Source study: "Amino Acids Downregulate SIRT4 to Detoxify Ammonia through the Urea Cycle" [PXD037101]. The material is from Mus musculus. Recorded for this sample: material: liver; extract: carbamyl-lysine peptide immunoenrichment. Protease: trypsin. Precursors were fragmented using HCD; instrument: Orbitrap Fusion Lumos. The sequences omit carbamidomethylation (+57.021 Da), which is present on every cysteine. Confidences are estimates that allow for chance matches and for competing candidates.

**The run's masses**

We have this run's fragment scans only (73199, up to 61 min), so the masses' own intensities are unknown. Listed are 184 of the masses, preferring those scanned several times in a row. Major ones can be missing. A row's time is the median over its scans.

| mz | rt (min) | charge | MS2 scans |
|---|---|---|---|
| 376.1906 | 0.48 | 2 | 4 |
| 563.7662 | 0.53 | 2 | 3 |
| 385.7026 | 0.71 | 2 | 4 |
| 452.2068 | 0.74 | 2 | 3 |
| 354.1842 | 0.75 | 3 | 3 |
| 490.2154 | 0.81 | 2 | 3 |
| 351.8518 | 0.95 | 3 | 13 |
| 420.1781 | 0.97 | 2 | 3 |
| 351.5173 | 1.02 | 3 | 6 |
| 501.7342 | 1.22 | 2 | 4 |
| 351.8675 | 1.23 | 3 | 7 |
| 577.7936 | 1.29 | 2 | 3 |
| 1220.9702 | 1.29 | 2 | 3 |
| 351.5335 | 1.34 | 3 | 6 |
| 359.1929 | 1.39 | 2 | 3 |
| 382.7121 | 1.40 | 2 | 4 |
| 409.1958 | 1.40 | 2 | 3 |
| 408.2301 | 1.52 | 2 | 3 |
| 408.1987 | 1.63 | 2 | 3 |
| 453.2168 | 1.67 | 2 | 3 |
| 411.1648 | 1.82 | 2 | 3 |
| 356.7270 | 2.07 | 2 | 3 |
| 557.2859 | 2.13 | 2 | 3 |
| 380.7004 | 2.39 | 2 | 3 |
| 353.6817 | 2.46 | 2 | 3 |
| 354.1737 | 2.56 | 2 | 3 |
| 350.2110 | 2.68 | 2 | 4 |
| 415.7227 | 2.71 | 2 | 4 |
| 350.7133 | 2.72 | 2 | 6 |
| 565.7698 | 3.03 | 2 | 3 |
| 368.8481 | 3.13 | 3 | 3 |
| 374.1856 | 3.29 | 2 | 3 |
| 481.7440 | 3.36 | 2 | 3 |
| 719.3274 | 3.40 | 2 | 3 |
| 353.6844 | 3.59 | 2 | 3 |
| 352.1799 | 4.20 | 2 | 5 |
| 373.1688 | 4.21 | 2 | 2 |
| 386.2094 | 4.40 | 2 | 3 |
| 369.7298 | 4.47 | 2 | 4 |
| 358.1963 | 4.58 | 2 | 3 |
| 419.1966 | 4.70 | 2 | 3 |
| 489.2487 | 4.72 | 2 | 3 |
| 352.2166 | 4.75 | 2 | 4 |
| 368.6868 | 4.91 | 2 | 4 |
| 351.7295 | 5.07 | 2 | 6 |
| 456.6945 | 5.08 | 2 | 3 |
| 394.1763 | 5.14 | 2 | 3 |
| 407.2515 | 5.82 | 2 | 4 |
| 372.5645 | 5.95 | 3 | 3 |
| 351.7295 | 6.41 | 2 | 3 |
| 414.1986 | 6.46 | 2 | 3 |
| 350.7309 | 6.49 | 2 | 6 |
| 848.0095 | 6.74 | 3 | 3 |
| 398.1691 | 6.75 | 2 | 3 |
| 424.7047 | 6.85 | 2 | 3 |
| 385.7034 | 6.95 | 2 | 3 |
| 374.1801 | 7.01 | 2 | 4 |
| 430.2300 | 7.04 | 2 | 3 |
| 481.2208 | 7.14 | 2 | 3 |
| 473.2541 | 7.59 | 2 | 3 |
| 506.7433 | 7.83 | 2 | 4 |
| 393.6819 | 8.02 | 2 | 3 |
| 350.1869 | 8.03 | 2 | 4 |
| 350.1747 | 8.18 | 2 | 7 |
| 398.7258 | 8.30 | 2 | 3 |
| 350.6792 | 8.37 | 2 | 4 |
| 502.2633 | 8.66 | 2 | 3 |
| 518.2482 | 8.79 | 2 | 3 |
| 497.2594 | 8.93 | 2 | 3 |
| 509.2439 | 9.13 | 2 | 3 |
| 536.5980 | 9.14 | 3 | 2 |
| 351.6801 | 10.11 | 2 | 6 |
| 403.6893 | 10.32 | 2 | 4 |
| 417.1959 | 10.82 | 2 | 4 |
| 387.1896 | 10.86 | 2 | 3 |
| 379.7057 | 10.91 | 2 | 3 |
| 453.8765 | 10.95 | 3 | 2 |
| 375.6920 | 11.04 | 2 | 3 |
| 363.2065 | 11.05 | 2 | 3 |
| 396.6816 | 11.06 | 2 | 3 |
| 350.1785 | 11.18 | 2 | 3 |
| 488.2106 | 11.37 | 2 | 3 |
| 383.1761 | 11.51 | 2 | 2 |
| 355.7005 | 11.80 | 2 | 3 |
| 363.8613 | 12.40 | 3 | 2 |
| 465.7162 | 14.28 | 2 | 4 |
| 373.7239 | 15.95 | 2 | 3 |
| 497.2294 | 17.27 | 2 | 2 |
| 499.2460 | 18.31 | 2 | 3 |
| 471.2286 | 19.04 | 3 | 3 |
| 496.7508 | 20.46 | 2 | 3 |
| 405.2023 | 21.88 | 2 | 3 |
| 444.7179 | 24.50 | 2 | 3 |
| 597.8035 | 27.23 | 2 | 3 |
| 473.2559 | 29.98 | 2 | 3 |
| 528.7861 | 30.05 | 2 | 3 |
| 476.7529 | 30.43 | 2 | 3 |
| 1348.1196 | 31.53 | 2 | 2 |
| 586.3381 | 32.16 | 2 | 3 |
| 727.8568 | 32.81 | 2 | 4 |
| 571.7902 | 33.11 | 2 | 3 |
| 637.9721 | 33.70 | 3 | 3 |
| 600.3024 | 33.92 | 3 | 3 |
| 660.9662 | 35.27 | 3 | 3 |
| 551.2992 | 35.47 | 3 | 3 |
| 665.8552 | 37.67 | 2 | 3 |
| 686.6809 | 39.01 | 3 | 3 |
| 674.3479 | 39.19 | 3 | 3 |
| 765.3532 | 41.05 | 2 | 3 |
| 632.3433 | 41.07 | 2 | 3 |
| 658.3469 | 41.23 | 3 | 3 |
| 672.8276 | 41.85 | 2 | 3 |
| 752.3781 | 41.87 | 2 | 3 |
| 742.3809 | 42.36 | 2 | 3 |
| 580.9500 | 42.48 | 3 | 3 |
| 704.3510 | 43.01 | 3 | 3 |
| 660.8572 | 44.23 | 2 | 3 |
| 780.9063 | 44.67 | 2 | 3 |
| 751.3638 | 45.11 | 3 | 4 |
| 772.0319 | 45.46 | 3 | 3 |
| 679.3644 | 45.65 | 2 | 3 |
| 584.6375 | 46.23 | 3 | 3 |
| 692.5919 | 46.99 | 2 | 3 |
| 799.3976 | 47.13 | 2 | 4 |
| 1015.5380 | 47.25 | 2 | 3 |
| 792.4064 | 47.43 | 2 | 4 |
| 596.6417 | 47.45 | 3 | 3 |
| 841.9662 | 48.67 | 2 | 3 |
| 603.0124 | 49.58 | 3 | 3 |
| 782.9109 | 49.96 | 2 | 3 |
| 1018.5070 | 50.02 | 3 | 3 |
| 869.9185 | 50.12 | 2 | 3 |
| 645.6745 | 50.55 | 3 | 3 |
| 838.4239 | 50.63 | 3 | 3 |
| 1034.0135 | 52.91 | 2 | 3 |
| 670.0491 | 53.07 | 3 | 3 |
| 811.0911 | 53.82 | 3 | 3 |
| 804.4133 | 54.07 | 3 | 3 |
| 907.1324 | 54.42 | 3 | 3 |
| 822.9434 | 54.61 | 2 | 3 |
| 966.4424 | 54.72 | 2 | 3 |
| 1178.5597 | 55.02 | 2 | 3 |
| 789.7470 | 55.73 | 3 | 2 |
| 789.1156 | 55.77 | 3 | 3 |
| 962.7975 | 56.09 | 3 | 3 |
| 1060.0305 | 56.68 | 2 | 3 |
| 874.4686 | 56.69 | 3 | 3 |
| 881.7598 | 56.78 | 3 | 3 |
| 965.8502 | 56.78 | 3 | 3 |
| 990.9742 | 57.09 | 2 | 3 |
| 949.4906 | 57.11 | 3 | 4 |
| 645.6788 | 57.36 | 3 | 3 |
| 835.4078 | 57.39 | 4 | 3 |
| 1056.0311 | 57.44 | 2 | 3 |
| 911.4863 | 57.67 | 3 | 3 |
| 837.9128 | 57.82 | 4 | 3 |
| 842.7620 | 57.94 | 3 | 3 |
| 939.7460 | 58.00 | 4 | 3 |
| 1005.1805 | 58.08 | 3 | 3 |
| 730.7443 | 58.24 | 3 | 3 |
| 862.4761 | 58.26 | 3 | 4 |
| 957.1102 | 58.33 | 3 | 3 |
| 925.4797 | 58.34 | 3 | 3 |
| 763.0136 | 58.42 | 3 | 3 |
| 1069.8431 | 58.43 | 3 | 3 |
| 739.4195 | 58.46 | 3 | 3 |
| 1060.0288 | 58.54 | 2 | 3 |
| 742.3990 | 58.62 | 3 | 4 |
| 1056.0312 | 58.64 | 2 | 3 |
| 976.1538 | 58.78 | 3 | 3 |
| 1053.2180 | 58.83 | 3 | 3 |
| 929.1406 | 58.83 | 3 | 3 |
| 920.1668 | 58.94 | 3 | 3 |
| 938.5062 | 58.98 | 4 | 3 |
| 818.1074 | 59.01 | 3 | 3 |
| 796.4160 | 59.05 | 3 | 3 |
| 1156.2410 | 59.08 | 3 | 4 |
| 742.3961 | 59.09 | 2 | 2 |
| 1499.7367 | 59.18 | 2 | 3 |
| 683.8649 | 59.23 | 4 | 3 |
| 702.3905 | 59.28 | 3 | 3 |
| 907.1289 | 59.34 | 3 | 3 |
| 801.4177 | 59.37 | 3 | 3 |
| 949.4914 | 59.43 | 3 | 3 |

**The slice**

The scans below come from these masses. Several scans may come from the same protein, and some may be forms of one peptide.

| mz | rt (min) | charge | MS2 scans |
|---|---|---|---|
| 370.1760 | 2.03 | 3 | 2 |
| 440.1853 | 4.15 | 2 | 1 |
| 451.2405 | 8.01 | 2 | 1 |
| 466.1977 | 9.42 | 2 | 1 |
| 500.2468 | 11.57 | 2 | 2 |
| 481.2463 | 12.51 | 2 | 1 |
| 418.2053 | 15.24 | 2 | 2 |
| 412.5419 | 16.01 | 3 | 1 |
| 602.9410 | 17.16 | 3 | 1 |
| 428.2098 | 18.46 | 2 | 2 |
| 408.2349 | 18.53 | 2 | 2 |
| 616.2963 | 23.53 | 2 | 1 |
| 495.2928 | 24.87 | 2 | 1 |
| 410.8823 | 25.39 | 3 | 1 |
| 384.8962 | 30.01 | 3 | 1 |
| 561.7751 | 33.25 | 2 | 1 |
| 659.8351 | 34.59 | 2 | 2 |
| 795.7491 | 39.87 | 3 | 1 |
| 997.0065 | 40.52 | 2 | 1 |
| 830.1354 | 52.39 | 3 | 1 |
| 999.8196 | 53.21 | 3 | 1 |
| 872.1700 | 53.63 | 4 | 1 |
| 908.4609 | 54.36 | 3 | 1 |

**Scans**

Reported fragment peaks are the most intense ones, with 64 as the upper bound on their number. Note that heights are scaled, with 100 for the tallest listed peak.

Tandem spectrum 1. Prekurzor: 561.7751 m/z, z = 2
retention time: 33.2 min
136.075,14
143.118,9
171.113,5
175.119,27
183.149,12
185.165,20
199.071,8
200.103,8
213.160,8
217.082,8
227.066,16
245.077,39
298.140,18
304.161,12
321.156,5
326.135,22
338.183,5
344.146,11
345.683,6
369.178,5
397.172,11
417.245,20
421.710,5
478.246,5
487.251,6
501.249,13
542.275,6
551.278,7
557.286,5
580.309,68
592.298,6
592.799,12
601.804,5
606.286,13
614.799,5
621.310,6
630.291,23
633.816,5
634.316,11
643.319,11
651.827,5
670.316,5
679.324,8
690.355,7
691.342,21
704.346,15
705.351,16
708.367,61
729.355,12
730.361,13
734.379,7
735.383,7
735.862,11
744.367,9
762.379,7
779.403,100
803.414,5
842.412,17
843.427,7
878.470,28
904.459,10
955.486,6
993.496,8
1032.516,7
Peak labels: y1 175.119, y2 304.161, y3 417.245, y4 580.309, y5 708.367, y6 779.403, y7 878.470, y8 993.496, b2 245.077, b3 344.146, y5-H2O 690.355, y5-NH3 691.342, y5-H2O^2 345.683, y6-NH3 762.379, b2-H2O 227.066, b3-H2O 326.135, b4-H2O 397.172, a2 217.082, VA-CO internal 143.118, VA internal 171.113, AQ internal 200.103, imm. Y 136.075
Plausible peptides:
  EDVAQYIER, 0.99

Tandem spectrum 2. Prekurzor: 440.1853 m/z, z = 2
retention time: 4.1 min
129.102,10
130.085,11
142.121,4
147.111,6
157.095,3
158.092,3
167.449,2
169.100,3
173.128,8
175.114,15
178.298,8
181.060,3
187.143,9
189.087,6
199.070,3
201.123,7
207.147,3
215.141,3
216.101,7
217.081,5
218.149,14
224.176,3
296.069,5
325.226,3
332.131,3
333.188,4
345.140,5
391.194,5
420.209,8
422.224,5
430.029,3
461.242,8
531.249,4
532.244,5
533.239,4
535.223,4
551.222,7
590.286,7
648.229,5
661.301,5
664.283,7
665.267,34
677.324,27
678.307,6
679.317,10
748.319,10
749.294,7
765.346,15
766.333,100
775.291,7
Peak labels: y3 420.209, y4 535.223, y5 664.283, b2 216.101, b3 345.140, y1-NH3 158.092, b2-NH3 199.070
Plausible peptides:
  SQEDMNR, 0.75

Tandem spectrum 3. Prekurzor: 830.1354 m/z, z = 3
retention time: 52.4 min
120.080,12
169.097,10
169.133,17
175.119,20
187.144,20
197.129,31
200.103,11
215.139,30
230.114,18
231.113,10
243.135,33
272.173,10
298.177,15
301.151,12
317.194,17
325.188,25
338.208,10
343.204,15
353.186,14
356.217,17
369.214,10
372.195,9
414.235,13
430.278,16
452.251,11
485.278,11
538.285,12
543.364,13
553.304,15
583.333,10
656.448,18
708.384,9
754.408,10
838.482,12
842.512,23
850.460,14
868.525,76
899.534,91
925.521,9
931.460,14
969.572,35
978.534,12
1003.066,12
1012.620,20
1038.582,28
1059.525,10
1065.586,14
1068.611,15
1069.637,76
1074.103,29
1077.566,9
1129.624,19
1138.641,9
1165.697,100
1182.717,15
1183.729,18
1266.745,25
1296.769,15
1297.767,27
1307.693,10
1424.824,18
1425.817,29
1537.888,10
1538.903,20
Peak labels: y1 175.119, y3 317.194, y4 430.278, y5 543.364, y6 656.448, y8 842.512, y9 899.534, y10 1012.620, y11 1069.637, y12 1182.717, y13 1296.769, y14 1424.824, b2 215.139, b3 343.204, b4 414.235, b5 485.278, y12-NH3 1165.697, b2-H2O 197.129, b3-H2O 325.188, a2 187.144, QA internal 200.103, TQ internal 230.114, EL internal 243.135, TQA internal 301.151, ELL-H2O internal 338.208, ELL internal 356.217, y12 iso1 1183.729, y14 iso1 1425.817
Plausible peptides:
  LTQAAVETHLQNLGLGGELLLAAR, 0.99

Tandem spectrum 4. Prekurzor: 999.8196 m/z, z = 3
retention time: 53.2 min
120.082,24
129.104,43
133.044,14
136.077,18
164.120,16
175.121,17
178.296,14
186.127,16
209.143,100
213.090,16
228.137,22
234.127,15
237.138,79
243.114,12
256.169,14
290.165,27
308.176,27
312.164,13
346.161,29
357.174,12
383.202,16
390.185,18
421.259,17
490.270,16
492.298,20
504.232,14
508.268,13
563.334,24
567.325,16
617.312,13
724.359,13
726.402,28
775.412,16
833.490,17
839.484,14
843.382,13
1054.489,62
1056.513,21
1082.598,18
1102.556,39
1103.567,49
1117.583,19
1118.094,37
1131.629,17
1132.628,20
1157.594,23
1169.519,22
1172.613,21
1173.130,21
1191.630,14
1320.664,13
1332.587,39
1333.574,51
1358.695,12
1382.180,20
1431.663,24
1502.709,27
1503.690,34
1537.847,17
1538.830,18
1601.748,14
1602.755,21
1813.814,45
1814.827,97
Peak labels: y1 175.121, y3 508.268, y5 724.359, y8 1054.489, y9 1169.519, y10 1332.587, y11 1431.663, y12 1502.709, y13 1601.748, y15 1813.814, b2 237.138, b3 308.176, b4 421.259, b5 492.298, b6 563.334, b7 726.402, b8 839.484, b3-H2O 290.165, b15-NH3^2 775.412, a2 209.143, ALA internal 256.169, CGK internal 346.161, imm. F 120.082, imm. C(cam) 133.044, imm. Y 136.077, y13 iso1 1602.755, y15 iso1 1814.827
Plausible peptides:
  HVALAAYLCGKPDVAVYDGSWSEWFR, 0.99

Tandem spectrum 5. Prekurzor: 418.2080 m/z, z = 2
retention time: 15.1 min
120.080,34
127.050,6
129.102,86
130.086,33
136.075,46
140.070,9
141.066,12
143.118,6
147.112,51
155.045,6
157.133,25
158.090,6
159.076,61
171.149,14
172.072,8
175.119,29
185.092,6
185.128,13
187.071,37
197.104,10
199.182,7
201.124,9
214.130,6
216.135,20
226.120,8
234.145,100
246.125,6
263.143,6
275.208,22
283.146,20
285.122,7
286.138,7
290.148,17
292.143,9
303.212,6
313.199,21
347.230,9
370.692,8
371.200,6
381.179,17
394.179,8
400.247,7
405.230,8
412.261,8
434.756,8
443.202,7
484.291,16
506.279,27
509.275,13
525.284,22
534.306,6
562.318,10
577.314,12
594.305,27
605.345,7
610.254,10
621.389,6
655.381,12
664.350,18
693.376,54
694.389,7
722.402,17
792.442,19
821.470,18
Peak labels: y1 175.119, y3 405.230, y4 506.279, y5 577.314, y6 664.350, b2 172.072, y1-NH3 158.090, y7-NH3^2 381.179, b2-NH3 155.045
Plausible peptides:
  GNSATMVR, 0.90

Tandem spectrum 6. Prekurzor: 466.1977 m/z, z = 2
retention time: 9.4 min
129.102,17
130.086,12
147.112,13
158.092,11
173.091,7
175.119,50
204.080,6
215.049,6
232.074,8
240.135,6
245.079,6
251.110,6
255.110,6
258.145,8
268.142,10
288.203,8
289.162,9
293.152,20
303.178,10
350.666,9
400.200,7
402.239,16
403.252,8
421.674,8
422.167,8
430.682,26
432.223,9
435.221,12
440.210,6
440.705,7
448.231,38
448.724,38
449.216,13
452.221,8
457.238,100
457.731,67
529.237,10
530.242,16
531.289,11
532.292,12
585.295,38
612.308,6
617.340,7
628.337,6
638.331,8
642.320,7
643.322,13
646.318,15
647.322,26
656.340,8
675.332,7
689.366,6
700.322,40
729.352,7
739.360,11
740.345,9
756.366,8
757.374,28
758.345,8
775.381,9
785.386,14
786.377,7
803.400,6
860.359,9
Peak labels: y1 175.119, y2 288.203, y3 448.231, y4 585.295, y4^2 293.152, y5 700.322, y5^2 350.666, y6 860.359, y6^2 430.682, b2 232.074, y1-NH3 158.092, y6-H2O^2 421.674, y6-NH3^2 422.167, a2 204.080
Plausible peptides:
  ACDHCLR, 0.99

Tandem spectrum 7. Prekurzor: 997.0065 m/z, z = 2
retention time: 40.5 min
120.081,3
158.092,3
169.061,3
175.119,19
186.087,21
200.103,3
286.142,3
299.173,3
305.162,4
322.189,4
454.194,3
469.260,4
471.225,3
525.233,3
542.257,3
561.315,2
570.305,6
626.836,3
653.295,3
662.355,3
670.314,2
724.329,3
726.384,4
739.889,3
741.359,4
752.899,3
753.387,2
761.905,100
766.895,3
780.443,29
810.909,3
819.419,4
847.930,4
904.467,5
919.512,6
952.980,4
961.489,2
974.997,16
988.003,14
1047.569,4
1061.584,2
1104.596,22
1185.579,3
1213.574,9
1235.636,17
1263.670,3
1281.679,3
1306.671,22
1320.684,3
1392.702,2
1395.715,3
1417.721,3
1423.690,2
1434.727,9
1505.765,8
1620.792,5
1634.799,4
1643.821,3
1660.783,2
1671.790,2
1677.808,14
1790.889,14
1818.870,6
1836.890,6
Peak labels: y1 175.119, y2 322.189, y3 469.260, y4 570.305, y6 780.443, y9^2 561.315, y10^2 626.836, y11^2 662.355, y12^2 726.384, y13^2 761.905, y14^2 819.419, y15^2 847.930, y16^2 904.467, y17^2 961.489, b2 186.087, b3 299.173, b5 471.225, b6 542.257, b7 670.314, b8 741.359, b12 1213.574, y2-NH3 305.162, y7-NH3 919.512, y8-NH3 1047.569, y9-NH3 1104.596, y10-NH3 1235.636, y11-NH3 1306.671, y12-NH3 1434.727, y13-NH3 1505.765, y13-H2O^2 752.899, y13-NH3^2 753.387, y14-NH3 1620.792, y14-NH3^2 810.909, y15-NH3 1677.808, y16-NH3 1790.889, y17-NH3^2 952.980, b2-NH3 169.061, b5-NH3 454.194, b6-NH3 525.233, b7-NH3 653.295, b8-NH3 724.329, a2 158.092, a12 1185.579, precursor-H2O^2 988.003, AQ internal 200.103, IGD internal 286.142, imm. F 120.081
Plausible peptides:
  ANIGDAQAMGQRPITFFR, 0.99

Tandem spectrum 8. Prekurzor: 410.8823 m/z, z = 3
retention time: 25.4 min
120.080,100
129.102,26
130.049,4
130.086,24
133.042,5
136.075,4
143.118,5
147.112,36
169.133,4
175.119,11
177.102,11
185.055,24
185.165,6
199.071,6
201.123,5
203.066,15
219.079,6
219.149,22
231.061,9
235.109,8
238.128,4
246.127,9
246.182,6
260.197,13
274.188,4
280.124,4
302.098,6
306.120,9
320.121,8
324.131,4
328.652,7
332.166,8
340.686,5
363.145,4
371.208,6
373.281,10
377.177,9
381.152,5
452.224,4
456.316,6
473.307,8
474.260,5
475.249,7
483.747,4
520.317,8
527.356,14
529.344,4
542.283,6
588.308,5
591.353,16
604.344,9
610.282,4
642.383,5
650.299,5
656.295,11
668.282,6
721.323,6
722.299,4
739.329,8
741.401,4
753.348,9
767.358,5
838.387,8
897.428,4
Peak labels: y1 147.112, y2 246.182, y5 473.307, y6 604.344, y7 741.401, y7^2 371.208, y10^2 542.283, y1-H2O 129.102, y1-NH3 130.086, y9-H2O^2 483.747, a2 219.149, ENH internal 381.152, imm. F 120.080
Plausible peptides:
  FVENHMGVAVK, 0.99
Another precursor seems to contribute: DDAM[Oxidation]LLK, 2+, precursor 411.21. Ions: b2 231.061, y2 260.197, b3 302.098, y3 373.281, y4 520.317, y5 591.353

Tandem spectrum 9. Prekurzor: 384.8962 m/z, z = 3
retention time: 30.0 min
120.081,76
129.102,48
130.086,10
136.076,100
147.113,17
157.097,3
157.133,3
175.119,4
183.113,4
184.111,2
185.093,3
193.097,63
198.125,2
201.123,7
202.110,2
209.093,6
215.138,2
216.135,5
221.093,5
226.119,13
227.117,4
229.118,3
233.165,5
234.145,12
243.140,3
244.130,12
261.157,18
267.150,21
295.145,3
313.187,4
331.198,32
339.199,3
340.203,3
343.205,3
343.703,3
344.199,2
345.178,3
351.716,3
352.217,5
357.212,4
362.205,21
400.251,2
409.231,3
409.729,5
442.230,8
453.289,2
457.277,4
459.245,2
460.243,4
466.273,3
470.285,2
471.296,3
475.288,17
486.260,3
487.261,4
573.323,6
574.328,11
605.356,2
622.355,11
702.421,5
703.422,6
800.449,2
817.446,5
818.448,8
Peak labels: none made
Plausible peptides: unknown

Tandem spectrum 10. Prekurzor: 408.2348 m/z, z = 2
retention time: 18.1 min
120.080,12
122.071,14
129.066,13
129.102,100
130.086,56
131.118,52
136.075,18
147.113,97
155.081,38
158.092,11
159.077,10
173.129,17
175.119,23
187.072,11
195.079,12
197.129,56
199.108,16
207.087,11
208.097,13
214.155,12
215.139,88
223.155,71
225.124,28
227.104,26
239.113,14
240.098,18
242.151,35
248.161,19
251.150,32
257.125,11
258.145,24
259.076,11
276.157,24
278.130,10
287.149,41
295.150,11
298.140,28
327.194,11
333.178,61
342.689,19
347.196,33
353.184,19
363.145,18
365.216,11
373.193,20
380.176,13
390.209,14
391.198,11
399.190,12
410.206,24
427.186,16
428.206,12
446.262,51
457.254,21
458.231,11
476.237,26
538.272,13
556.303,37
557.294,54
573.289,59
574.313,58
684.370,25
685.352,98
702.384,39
Peak labels: y1 147.113, y2 276.157, y3 333.178, y4 446.262, y6 702.384, b2 242.151, y1-H2O 129.102, y1-NH3 130.086, y2-H2O 258.145, y5-NH3 557.294, y6-H2O 684.370, y6-NH3 685.352, y6-H2O^2 342.689, b2-NH3 225.124, b3-NH3 353.184, a2 214.155
Plausible peptides:
  LQQLGEK, 0.99

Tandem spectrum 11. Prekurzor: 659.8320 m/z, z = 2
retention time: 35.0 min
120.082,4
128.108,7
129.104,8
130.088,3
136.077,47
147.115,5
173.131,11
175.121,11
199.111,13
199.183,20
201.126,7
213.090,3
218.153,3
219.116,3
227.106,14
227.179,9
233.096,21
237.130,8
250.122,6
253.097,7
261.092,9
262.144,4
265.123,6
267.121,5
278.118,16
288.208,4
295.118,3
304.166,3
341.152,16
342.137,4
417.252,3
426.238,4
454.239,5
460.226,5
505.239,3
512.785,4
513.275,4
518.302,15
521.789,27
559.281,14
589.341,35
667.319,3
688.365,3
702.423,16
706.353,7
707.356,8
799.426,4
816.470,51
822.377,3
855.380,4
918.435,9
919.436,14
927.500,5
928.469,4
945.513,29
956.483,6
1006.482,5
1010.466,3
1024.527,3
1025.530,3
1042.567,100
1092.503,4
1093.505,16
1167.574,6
Peak labels: y1 147.115, y2 218.153, y5 559.281, y6 706.353, y8 918.435, y10 1092.503, b2 227.179, y1-H2O 129.104, y1-NH3 130.088, y2-NH3 201.126, a2 199.183, imm. F 120.082
Plausible peptides:
  LLSSPDFPEDAK, 0.80

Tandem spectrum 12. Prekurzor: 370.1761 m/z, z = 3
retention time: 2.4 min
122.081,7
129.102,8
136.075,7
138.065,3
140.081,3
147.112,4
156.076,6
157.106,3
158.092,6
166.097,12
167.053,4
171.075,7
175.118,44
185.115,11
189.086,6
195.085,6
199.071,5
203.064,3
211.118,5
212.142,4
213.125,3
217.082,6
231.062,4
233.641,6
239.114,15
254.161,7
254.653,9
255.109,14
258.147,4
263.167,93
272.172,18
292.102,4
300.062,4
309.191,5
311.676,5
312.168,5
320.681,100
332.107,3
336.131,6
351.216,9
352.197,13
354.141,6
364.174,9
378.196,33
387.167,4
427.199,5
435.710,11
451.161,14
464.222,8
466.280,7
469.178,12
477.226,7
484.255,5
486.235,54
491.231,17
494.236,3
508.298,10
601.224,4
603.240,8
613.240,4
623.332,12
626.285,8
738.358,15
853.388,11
Peak labels: y1 175.118, y2 272.172, y3^2 185.115, y4^2 263.167, y5^2 320.681, y6^2 378.196, y7^2 435.710, y8^2 486.235, b2 239.114, b3 354.141, y1-NH3 158.092, y2-H2O 254.161, y3-H2O 351.216, y3-NH3 352.197, y4-NH3 508.298, y4-NH3^2 254.653, y5-NH3 623.332, y5-H2O^2 311.676, y5-NH3^2 312.168, y6-NH3 738.358, y7-NH3 853.388, y7-NH3^2 427.199, y8-H2O^2 477.226, b3-H2O 336.131, b4-H2O 451.161, a2 211.118, precursor-H2O^3 364.174, TD-CO internal 189.086, TD-H2O internal 199.071, TD internal 217.082, DD internal 231.062, TDD internal 332.107
Plausible peptides:
  HTDDDRPPR, 0.99

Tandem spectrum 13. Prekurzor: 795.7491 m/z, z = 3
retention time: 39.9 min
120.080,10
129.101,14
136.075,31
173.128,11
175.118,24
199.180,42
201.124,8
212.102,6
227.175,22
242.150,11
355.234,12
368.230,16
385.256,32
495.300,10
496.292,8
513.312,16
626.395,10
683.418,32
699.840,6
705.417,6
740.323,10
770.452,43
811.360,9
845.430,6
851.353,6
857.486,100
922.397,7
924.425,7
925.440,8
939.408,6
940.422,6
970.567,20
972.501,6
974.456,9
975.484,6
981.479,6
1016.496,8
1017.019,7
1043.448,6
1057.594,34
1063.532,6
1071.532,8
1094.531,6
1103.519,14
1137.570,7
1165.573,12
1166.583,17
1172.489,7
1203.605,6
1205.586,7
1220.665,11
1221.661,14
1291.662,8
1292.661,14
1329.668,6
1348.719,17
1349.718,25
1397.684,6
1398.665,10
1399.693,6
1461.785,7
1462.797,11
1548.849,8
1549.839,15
Peak labels: y1 175.118, y3 385.256, y4 513.312, y5 626.395, y6 683.418, y7 770.452, y8 857.486, y9 970.567, y10 1057.594, y11 1220.665, y13 1348.719, y14 1461.785, y15 1548.849, b2 227.175, b3 355.234, b9 924.425, b11 1094.531, b12 1165.573, y3-NH3 368.230, y4-H2O 495.300, y4-NH3 496.292, y21-NH3^2 1071.532, b14-H2O 1397.684, b14-NH3 1398.665, a2 199.180, SL-CO internal 173.128, SL internal 201.124, LQ internal 242.150, imm. Y 136.075, b12 iso1 1166.583, y11 iso1 1221.661, y13 iso1 1349.718, y14 iso1 1462.797
Plausible peptides:
  ILQACGGHSLGAYSISSGIQPIR, 0.99

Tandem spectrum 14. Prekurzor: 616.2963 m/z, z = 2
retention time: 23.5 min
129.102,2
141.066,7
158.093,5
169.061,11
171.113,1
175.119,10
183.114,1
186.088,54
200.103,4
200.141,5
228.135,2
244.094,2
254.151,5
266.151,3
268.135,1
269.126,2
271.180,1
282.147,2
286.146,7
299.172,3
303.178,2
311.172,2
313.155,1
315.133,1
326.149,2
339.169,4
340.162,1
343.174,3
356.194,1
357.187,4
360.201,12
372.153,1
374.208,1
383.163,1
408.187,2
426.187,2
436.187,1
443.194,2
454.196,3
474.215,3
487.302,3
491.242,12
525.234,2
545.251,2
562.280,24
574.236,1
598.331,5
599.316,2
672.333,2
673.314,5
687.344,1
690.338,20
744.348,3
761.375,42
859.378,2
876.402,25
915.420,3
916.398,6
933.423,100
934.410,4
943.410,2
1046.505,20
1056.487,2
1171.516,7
Against scan 7, this peptide measures about 761.42 Da lighter. Shared peaks include scan 7's b2, b3 and y1.
Peak labels: y1 175.119, y2 303.178, y3 360.201, y4 491.242, y5 562.280, y6 690.338, y7 761.375, y8 876.402, y9 933.423, y10 1046.505, b2 186.088, b3 299.172, b4 356.194, y3-NH3 343.174, y4-NH3 474.215, y5-NH3 545.251, y6-NH3 673.314, y7-NH3 744.348, y8-NH3 859.378, y9-H2O 915.420, y9-NH3 916.398, b2-NH3 169.061, b3-NH3 282.147, b4-NH3 339.169, b5-NH3 454.196, b6-NH3 525.234, a2 158.093, a3 271.180, IG internal 171.113, AQ internal 200.103, NI-CO internal 200.141, NI internal 228.135, GDA internal 244.094, DAQ internal 315.133, GDAQ internal 372.153
Plausible peptides:
  ANIGDAQAMGQR, 0.99

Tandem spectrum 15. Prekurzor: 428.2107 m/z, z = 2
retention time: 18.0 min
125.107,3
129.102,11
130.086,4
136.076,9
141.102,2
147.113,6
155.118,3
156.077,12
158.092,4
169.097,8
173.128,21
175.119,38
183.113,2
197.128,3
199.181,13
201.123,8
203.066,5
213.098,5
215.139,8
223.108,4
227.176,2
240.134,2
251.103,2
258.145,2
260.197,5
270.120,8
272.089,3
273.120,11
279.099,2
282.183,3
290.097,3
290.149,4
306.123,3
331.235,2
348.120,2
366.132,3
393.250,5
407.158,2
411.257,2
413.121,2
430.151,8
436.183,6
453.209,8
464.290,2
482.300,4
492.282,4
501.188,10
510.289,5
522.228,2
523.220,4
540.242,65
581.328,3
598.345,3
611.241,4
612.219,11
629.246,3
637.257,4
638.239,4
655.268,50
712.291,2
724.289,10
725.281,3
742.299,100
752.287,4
Peak labels: y1 156.077, y2 213.098, y3 270.120, y4 430.151, y5 501.188, y6 629.246, b2 227.176, y6-NH3 612.219, a2 199.181
Plausible peptides:
  ILQACGGH, 0.90

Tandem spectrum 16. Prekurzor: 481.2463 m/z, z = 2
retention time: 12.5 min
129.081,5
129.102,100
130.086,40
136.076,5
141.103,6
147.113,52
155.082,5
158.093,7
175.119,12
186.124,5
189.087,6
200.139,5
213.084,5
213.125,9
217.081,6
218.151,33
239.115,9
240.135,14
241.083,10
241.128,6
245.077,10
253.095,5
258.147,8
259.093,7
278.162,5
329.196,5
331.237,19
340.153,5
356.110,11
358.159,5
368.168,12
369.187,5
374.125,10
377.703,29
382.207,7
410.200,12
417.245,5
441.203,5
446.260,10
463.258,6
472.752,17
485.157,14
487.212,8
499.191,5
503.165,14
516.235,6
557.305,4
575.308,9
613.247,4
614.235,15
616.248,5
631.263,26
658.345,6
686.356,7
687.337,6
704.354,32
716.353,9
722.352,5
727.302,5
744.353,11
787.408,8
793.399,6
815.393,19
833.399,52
Peak labels: y1 147.113, y2 218.151, y3 331.237, y4 446.260, y5 575.308, y6 704.354, y7 833.399, b2 258.147, b4 516.235, b5 631.263, b6 744.353, b7 815.393, y1-H2O 129.102, y1-NH3 130.086, y2-H2O 200.139, y5-H2O 557.305, y6-NH3 687.337, b2-H2O 240.135, b3-H2O 369.187, b5-H2O 613.247, b5-NH3 614.235, a6 716.353, EE-H2O internal 241.083, ED internal 245.077, EE internal 259.093, EED-H2O internal 356.110, EED internal 374.125, EEDL internal 487.212, EEED internal 503.165
Plausible peptides:
  KEEEDLAK, 0.99

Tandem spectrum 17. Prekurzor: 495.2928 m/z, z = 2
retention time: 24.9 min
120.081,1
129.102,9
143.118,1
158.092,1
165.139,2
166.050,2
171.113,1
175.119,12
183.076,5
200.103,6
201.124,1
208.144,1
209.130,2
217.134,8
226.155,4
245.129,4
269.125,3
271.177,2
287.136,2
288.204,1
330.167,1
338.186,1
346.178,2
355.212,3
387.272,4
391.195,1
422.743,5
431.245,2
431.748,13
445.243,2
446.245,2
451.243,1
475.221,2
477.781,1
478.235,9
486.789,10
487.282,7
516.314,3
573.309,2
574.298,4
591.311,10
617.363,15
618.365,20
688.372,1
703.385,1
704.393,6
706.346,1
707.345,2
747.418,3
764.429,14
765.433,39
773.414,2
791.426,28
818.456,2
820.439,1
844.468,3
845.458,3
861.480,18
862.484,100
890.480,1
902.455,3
Peak labels: y1 175.119, y2 288.204, y3 387.272, y4 516.314, y5 617.363, y6 764.429, y7 861.480, y7^2 431.245, b2 226.155, y1-NH3 158.092, y2-NH3 271.177, b2-H2O 208.144, b2-NH3 209.130, b3-H2O 355.212, TEV internal 330.167, PFT internal 346.178, PFTE internal 475.221, imm. F 120.081
Plausible peptides:
  KPFTEVIR, 0.99

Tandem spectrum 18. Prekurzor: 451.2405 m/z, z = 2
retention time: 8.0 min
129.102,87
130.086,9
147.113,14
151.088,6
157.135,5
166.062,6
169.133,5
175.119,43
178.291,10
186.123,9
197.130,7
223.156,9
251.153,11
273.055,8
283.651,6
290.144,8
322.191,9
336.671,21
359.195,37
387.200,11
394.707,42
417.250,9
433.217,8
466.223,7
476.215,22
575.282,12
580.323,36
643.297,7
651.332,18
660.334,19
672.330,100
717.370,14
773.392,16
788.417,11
Peak labels: y1 175.119, y2 290.144, y4 476.215, y5 575.282, y6 672.330, y6^2 336.671, y7 773.392, y7^2 387.200
Plausible peptides:
  KTPVGEDR, 0.99

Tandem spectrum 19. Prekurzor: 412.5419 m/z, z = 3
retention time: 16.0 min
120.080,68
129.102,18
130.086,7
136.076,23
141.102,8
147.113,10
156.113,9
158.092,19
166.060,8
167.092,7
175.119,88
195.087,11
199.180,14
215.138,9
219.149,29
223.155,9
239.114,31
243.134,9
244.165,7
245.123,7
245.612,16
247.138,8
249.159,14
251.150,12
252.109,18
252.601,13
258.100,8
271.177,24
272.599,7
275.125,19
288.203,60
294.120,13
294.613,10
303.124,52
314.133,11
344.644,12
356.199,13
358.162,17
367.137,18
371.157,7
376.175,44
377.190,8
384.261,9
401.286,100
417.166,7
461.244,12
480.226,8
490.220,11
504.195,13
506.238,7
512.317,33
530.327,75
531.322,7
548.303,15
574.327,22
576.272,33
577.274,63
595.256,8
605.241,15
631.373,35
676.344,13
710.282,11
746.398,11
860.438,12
Peak labels: y1 175.119, y2 288.203, y3 401.286, y4 530.327, y5 631.373, y6 746.398, y7 860.438, b2 239.114, b3 376.175, b4 490.220, b4^2 245.612, b5 605.241, b5^2 303.124, y1-NH3 158.092, y2-NH3 271.177, y3-NH3 384.261, y4-H2O 512.317, b3-H2O 358.162, b5-H2O^2 294.120, b5-NH3^2 294.613, b6-H2O^2 344.644, EL-CO internal 215.138, EL internal 243.134, HN internal 252.109, HH internal 275.125, HND internal 367.137, HHND internal 504.195
Plausible peptides:
  THHNDTELIR, 0.99

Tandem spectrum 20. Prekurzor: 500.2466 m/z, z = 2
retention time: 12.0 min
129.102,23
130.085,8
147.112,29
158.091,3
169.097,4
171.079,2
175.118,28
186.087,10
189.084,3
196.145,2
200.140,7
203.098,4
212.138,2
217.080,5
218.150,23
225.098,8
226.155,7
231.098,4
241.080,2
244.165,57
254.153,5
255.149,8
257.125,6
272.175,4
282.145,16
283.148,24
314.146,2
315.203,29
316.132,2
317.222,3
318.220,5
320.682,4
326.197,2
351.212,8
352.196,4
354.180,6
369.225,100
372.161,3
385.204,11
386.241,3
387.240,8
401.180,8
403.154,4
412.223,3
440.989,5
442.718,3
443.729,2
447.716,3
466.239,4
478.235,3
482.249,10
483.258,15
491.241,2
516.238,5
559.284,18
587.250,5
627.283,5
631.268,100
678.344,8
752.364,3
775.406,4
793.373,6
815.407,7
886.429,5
Peak labels: y1 175.118, y2 272.175, y3 369.225, y5^2 320.682, y6^2 385.204, b2 231.098, b4 516.238, b5 631.268, b5^2 316.132, y1-NH3 158.091, y2-NH3 255.149, y3-H2O 351.212, y3-NH3 352.196, y4-H2O 466.239, y6-NH3 752.364, precursor-H2O^2 491.241, ERD internal 401.180
Plausible peptides:
  TEERDPPR, 0.99

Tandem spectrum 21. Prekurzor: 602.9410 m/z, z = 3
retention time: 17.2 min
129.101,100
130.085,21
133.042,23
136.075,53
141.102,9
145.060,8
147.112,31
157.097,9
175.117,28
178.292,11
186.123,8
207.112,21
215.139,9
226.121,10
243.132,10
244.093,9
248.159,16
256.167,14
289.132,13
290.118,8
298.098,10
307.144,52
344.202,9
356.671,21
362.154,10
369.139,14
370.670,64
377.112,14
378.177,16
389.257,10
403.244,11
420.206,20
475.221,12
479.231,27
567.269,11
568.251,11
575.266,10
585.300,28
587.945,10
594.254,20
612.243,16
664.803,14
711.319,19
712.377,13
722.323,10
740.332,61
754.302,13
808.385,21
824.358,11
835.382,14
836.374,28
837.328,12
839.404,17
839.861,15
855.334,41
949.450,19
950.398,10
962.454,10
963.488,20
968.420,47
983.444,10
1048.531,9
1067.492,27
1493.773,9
Peak labels: y1 147.112, y2 307.144, y3 378.177, y4 479.231, y5 594.254, y7 855.334, y8 968.420, y9 1067.492, y16^2 839.861, b2 186.123, b8 740.332, b8^2 370.670, b9 839.404, b9^2 420.206, b13^2 664.803, y1-H2O 129.101, y1-NH3 130.085, y2-H2O 289.132, y2-NH3 290.118, y6-NH3^2 369.139, y7-H2O 837.328, y8-H2O 950.398, b8-H2O 722.323, b8-NH3^2 362.154, GS internal 145.060, LT internal 215.139, TCD internal 377.112, imm. C(cam) 133.042
Plausible peptides:
  KGSGGSEHVLTCDTACK, 0.99

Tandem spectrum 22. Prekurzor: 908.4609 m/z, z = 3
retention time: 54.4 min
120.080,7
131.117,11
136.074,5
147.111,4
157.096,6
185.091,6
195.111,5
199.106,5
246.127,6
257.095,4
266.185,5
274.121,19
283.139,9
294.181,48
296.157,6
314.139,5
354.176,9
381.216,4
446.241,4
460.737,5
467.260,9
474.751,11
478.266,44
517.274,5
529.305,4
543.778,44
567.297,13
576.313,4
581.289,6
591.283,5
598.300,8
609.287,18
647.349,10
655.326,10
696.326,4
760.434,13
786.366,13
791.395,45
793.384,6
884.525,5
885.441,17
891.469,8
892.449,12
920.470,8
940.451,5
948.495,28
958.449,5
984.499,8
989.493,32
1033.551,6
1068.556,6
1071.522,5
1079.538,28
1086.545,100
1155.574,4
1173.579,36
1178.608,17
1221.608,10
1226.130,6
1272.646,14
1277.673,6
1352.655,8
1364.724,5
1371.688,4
Peak labels: y1 147.111, y2 294.181, y3 381.216, y4 478.266, y7 791.395, y8 892.449, y9 989.493, y10 1086.545, y10^2 543.778, y11 1173.579, y12 1272.646, b2 274.121, b5 567.297, b9 920.470, b10 1033.551, b12 1221.608, b13 1352.655, y11-H2O 1155.574, a2 246.127, SP-CO internal 157.096, SP internal 185.091, PP internal 195.111, PT internal 199.106, PGQ internal 283.139, PGQA internal 354.176, PGQAL internal 467.260, PPVPGQ internal 576.313, PGQALM internal 598.300, PPTPSE internal 609.287, imm. F 120.080
Plausible peptides:
  LCPPVPGQALMGMVVSPPTPSEPSFK, 0.99

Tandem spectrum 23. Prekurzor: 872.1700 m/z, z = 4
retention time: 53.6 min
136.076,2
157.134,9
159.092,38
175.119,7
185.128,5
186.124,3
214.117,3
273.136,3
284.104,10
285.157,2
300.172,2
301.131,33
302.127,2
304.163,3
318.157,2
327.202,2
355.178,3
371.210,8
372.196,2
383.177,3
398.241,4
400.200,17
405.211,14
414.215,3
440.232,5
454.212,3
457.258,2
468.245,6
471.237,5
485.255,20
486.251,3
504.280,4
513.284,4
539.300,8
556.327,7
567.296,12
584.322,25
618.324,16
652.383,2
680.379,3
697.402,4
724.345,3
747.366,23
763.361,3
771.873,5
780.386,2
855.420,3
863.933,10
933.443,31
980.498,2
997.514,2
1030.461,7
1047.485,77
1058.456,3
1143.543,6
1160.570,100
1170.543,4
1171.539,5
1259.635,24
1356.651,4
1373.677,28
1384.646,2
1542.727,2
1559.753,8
Compared with scan 4, this peptide measures about 488.21 Da heavier. Shared peaks include scan 4's y1 and y5. Shifted by that mass: that scan's b5 to 980.498 (b10 here).
Peak labels: y1 175.119, y5 724.345, y30^3 1143.543, b10 980.498, imm. Y 136.076, imm. W 159.092
Plausible peptides:
  GVTACHVALAAYLCGKPDVAVYDGSWSEWFR, 0.60
Another precursor seems to contribute: AIWNVINWENVTER, 2+, precursor 872.45. Ions: b2 185.128, y2 304.163, b3 371.210, y3 405.211, y4 504.280, b5 584.322, y5 618.324, b6 697.402, y6 747.366, y7 933.443, y8 1047.485, y9 1160.570, y10 1259.635, y11 1373.677, y12 1559.753

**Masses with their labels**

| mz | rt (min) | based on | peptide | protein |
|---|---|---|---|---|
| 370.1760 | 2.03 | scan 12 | HTDDDRPPR | Eif3a |
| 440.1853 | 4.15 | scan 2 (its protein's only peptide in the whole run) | SQEDMNR (uncertain) | Zpr1, if the peptide is right (rests on one peptide) |
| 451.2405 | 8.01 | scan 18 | KTPVGEDR | Tnks1bp1 |
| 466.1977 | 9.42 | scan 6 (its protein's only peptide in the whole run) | ACDHCLR | Smyd5 (rests on one peptide) |
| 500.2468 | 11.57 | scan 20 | TEERDPPR | Eif3a |
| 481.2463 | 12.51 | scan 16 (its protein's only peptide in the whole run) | KEEEDLAK | Stam (rests on one peptide) |
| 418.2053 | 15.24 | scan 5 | GNSATMVR | Slc25a42 |
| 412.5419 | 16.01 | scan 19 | THHNDTELIR | Gmps |
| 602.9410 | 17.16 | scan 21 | KGSGGSEHVLTCDTACK | Tmem214 |
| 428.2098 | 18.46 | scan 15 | ILQACGGH | Gpt |
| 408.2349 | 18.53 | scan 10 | LQQLGEK | Aspscr1 |
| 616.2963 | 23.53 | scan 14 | ANIGDAQAMGQR | Gpt |
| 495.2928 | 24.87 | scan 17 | KPFTEVIR | Gpt (or a close relative) |
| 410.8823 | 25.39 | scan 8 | FVENHMGVAVK | Adss1 |
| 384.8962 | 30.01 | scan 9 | unknown | - |
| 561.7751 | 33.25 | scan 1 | EDVAQYIER | Gpt |
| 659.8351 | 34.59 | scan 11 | LLSSPDFPEDAK (uncertain) | Gpt, if the peptide is right |
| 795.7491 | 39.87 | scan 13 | ILQACGGHSLGAYSISSGIQPIR | Gpt |
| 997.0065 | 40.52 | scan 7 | ANIGDAQAMGQRPITFFR | Gpt |
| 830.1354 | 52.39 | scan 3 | LTQAAVETHLQNLGLGGELLLAAR | Coq8a |
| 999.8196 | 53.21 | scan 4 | HVALAAYLCGKPDVAVYDGSWSEWFR | Tst |
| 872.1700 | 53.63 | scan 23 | GVTACHVALAAYLCGKPDVAVYDGSWSEWFR (uncertain) | Tst, if the peptide is right |
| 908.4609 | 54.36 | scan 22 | LCPPVPGQALMGMVVSPPTPSEPSFK | Gpt |

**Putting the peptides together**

- Scans 1, 7, 13, 14, 15, 17 and 22: 7 peptides of Alanine aminotransferase 1 (Gpt, Q8QZR5). These scans cover residues 58-83, 111-142 and 348-373 of its 496 residues. 1 of the peptides could also come from a close relative. Scan 11 may belong here too.
- Scans 12 and 20: 2 peptides of Eukaryotic translation initiation factor 3 subunit A (Eif3a, P23116). These scans cover residues 1011-1019 and 1285-1292 of its 1344 residues.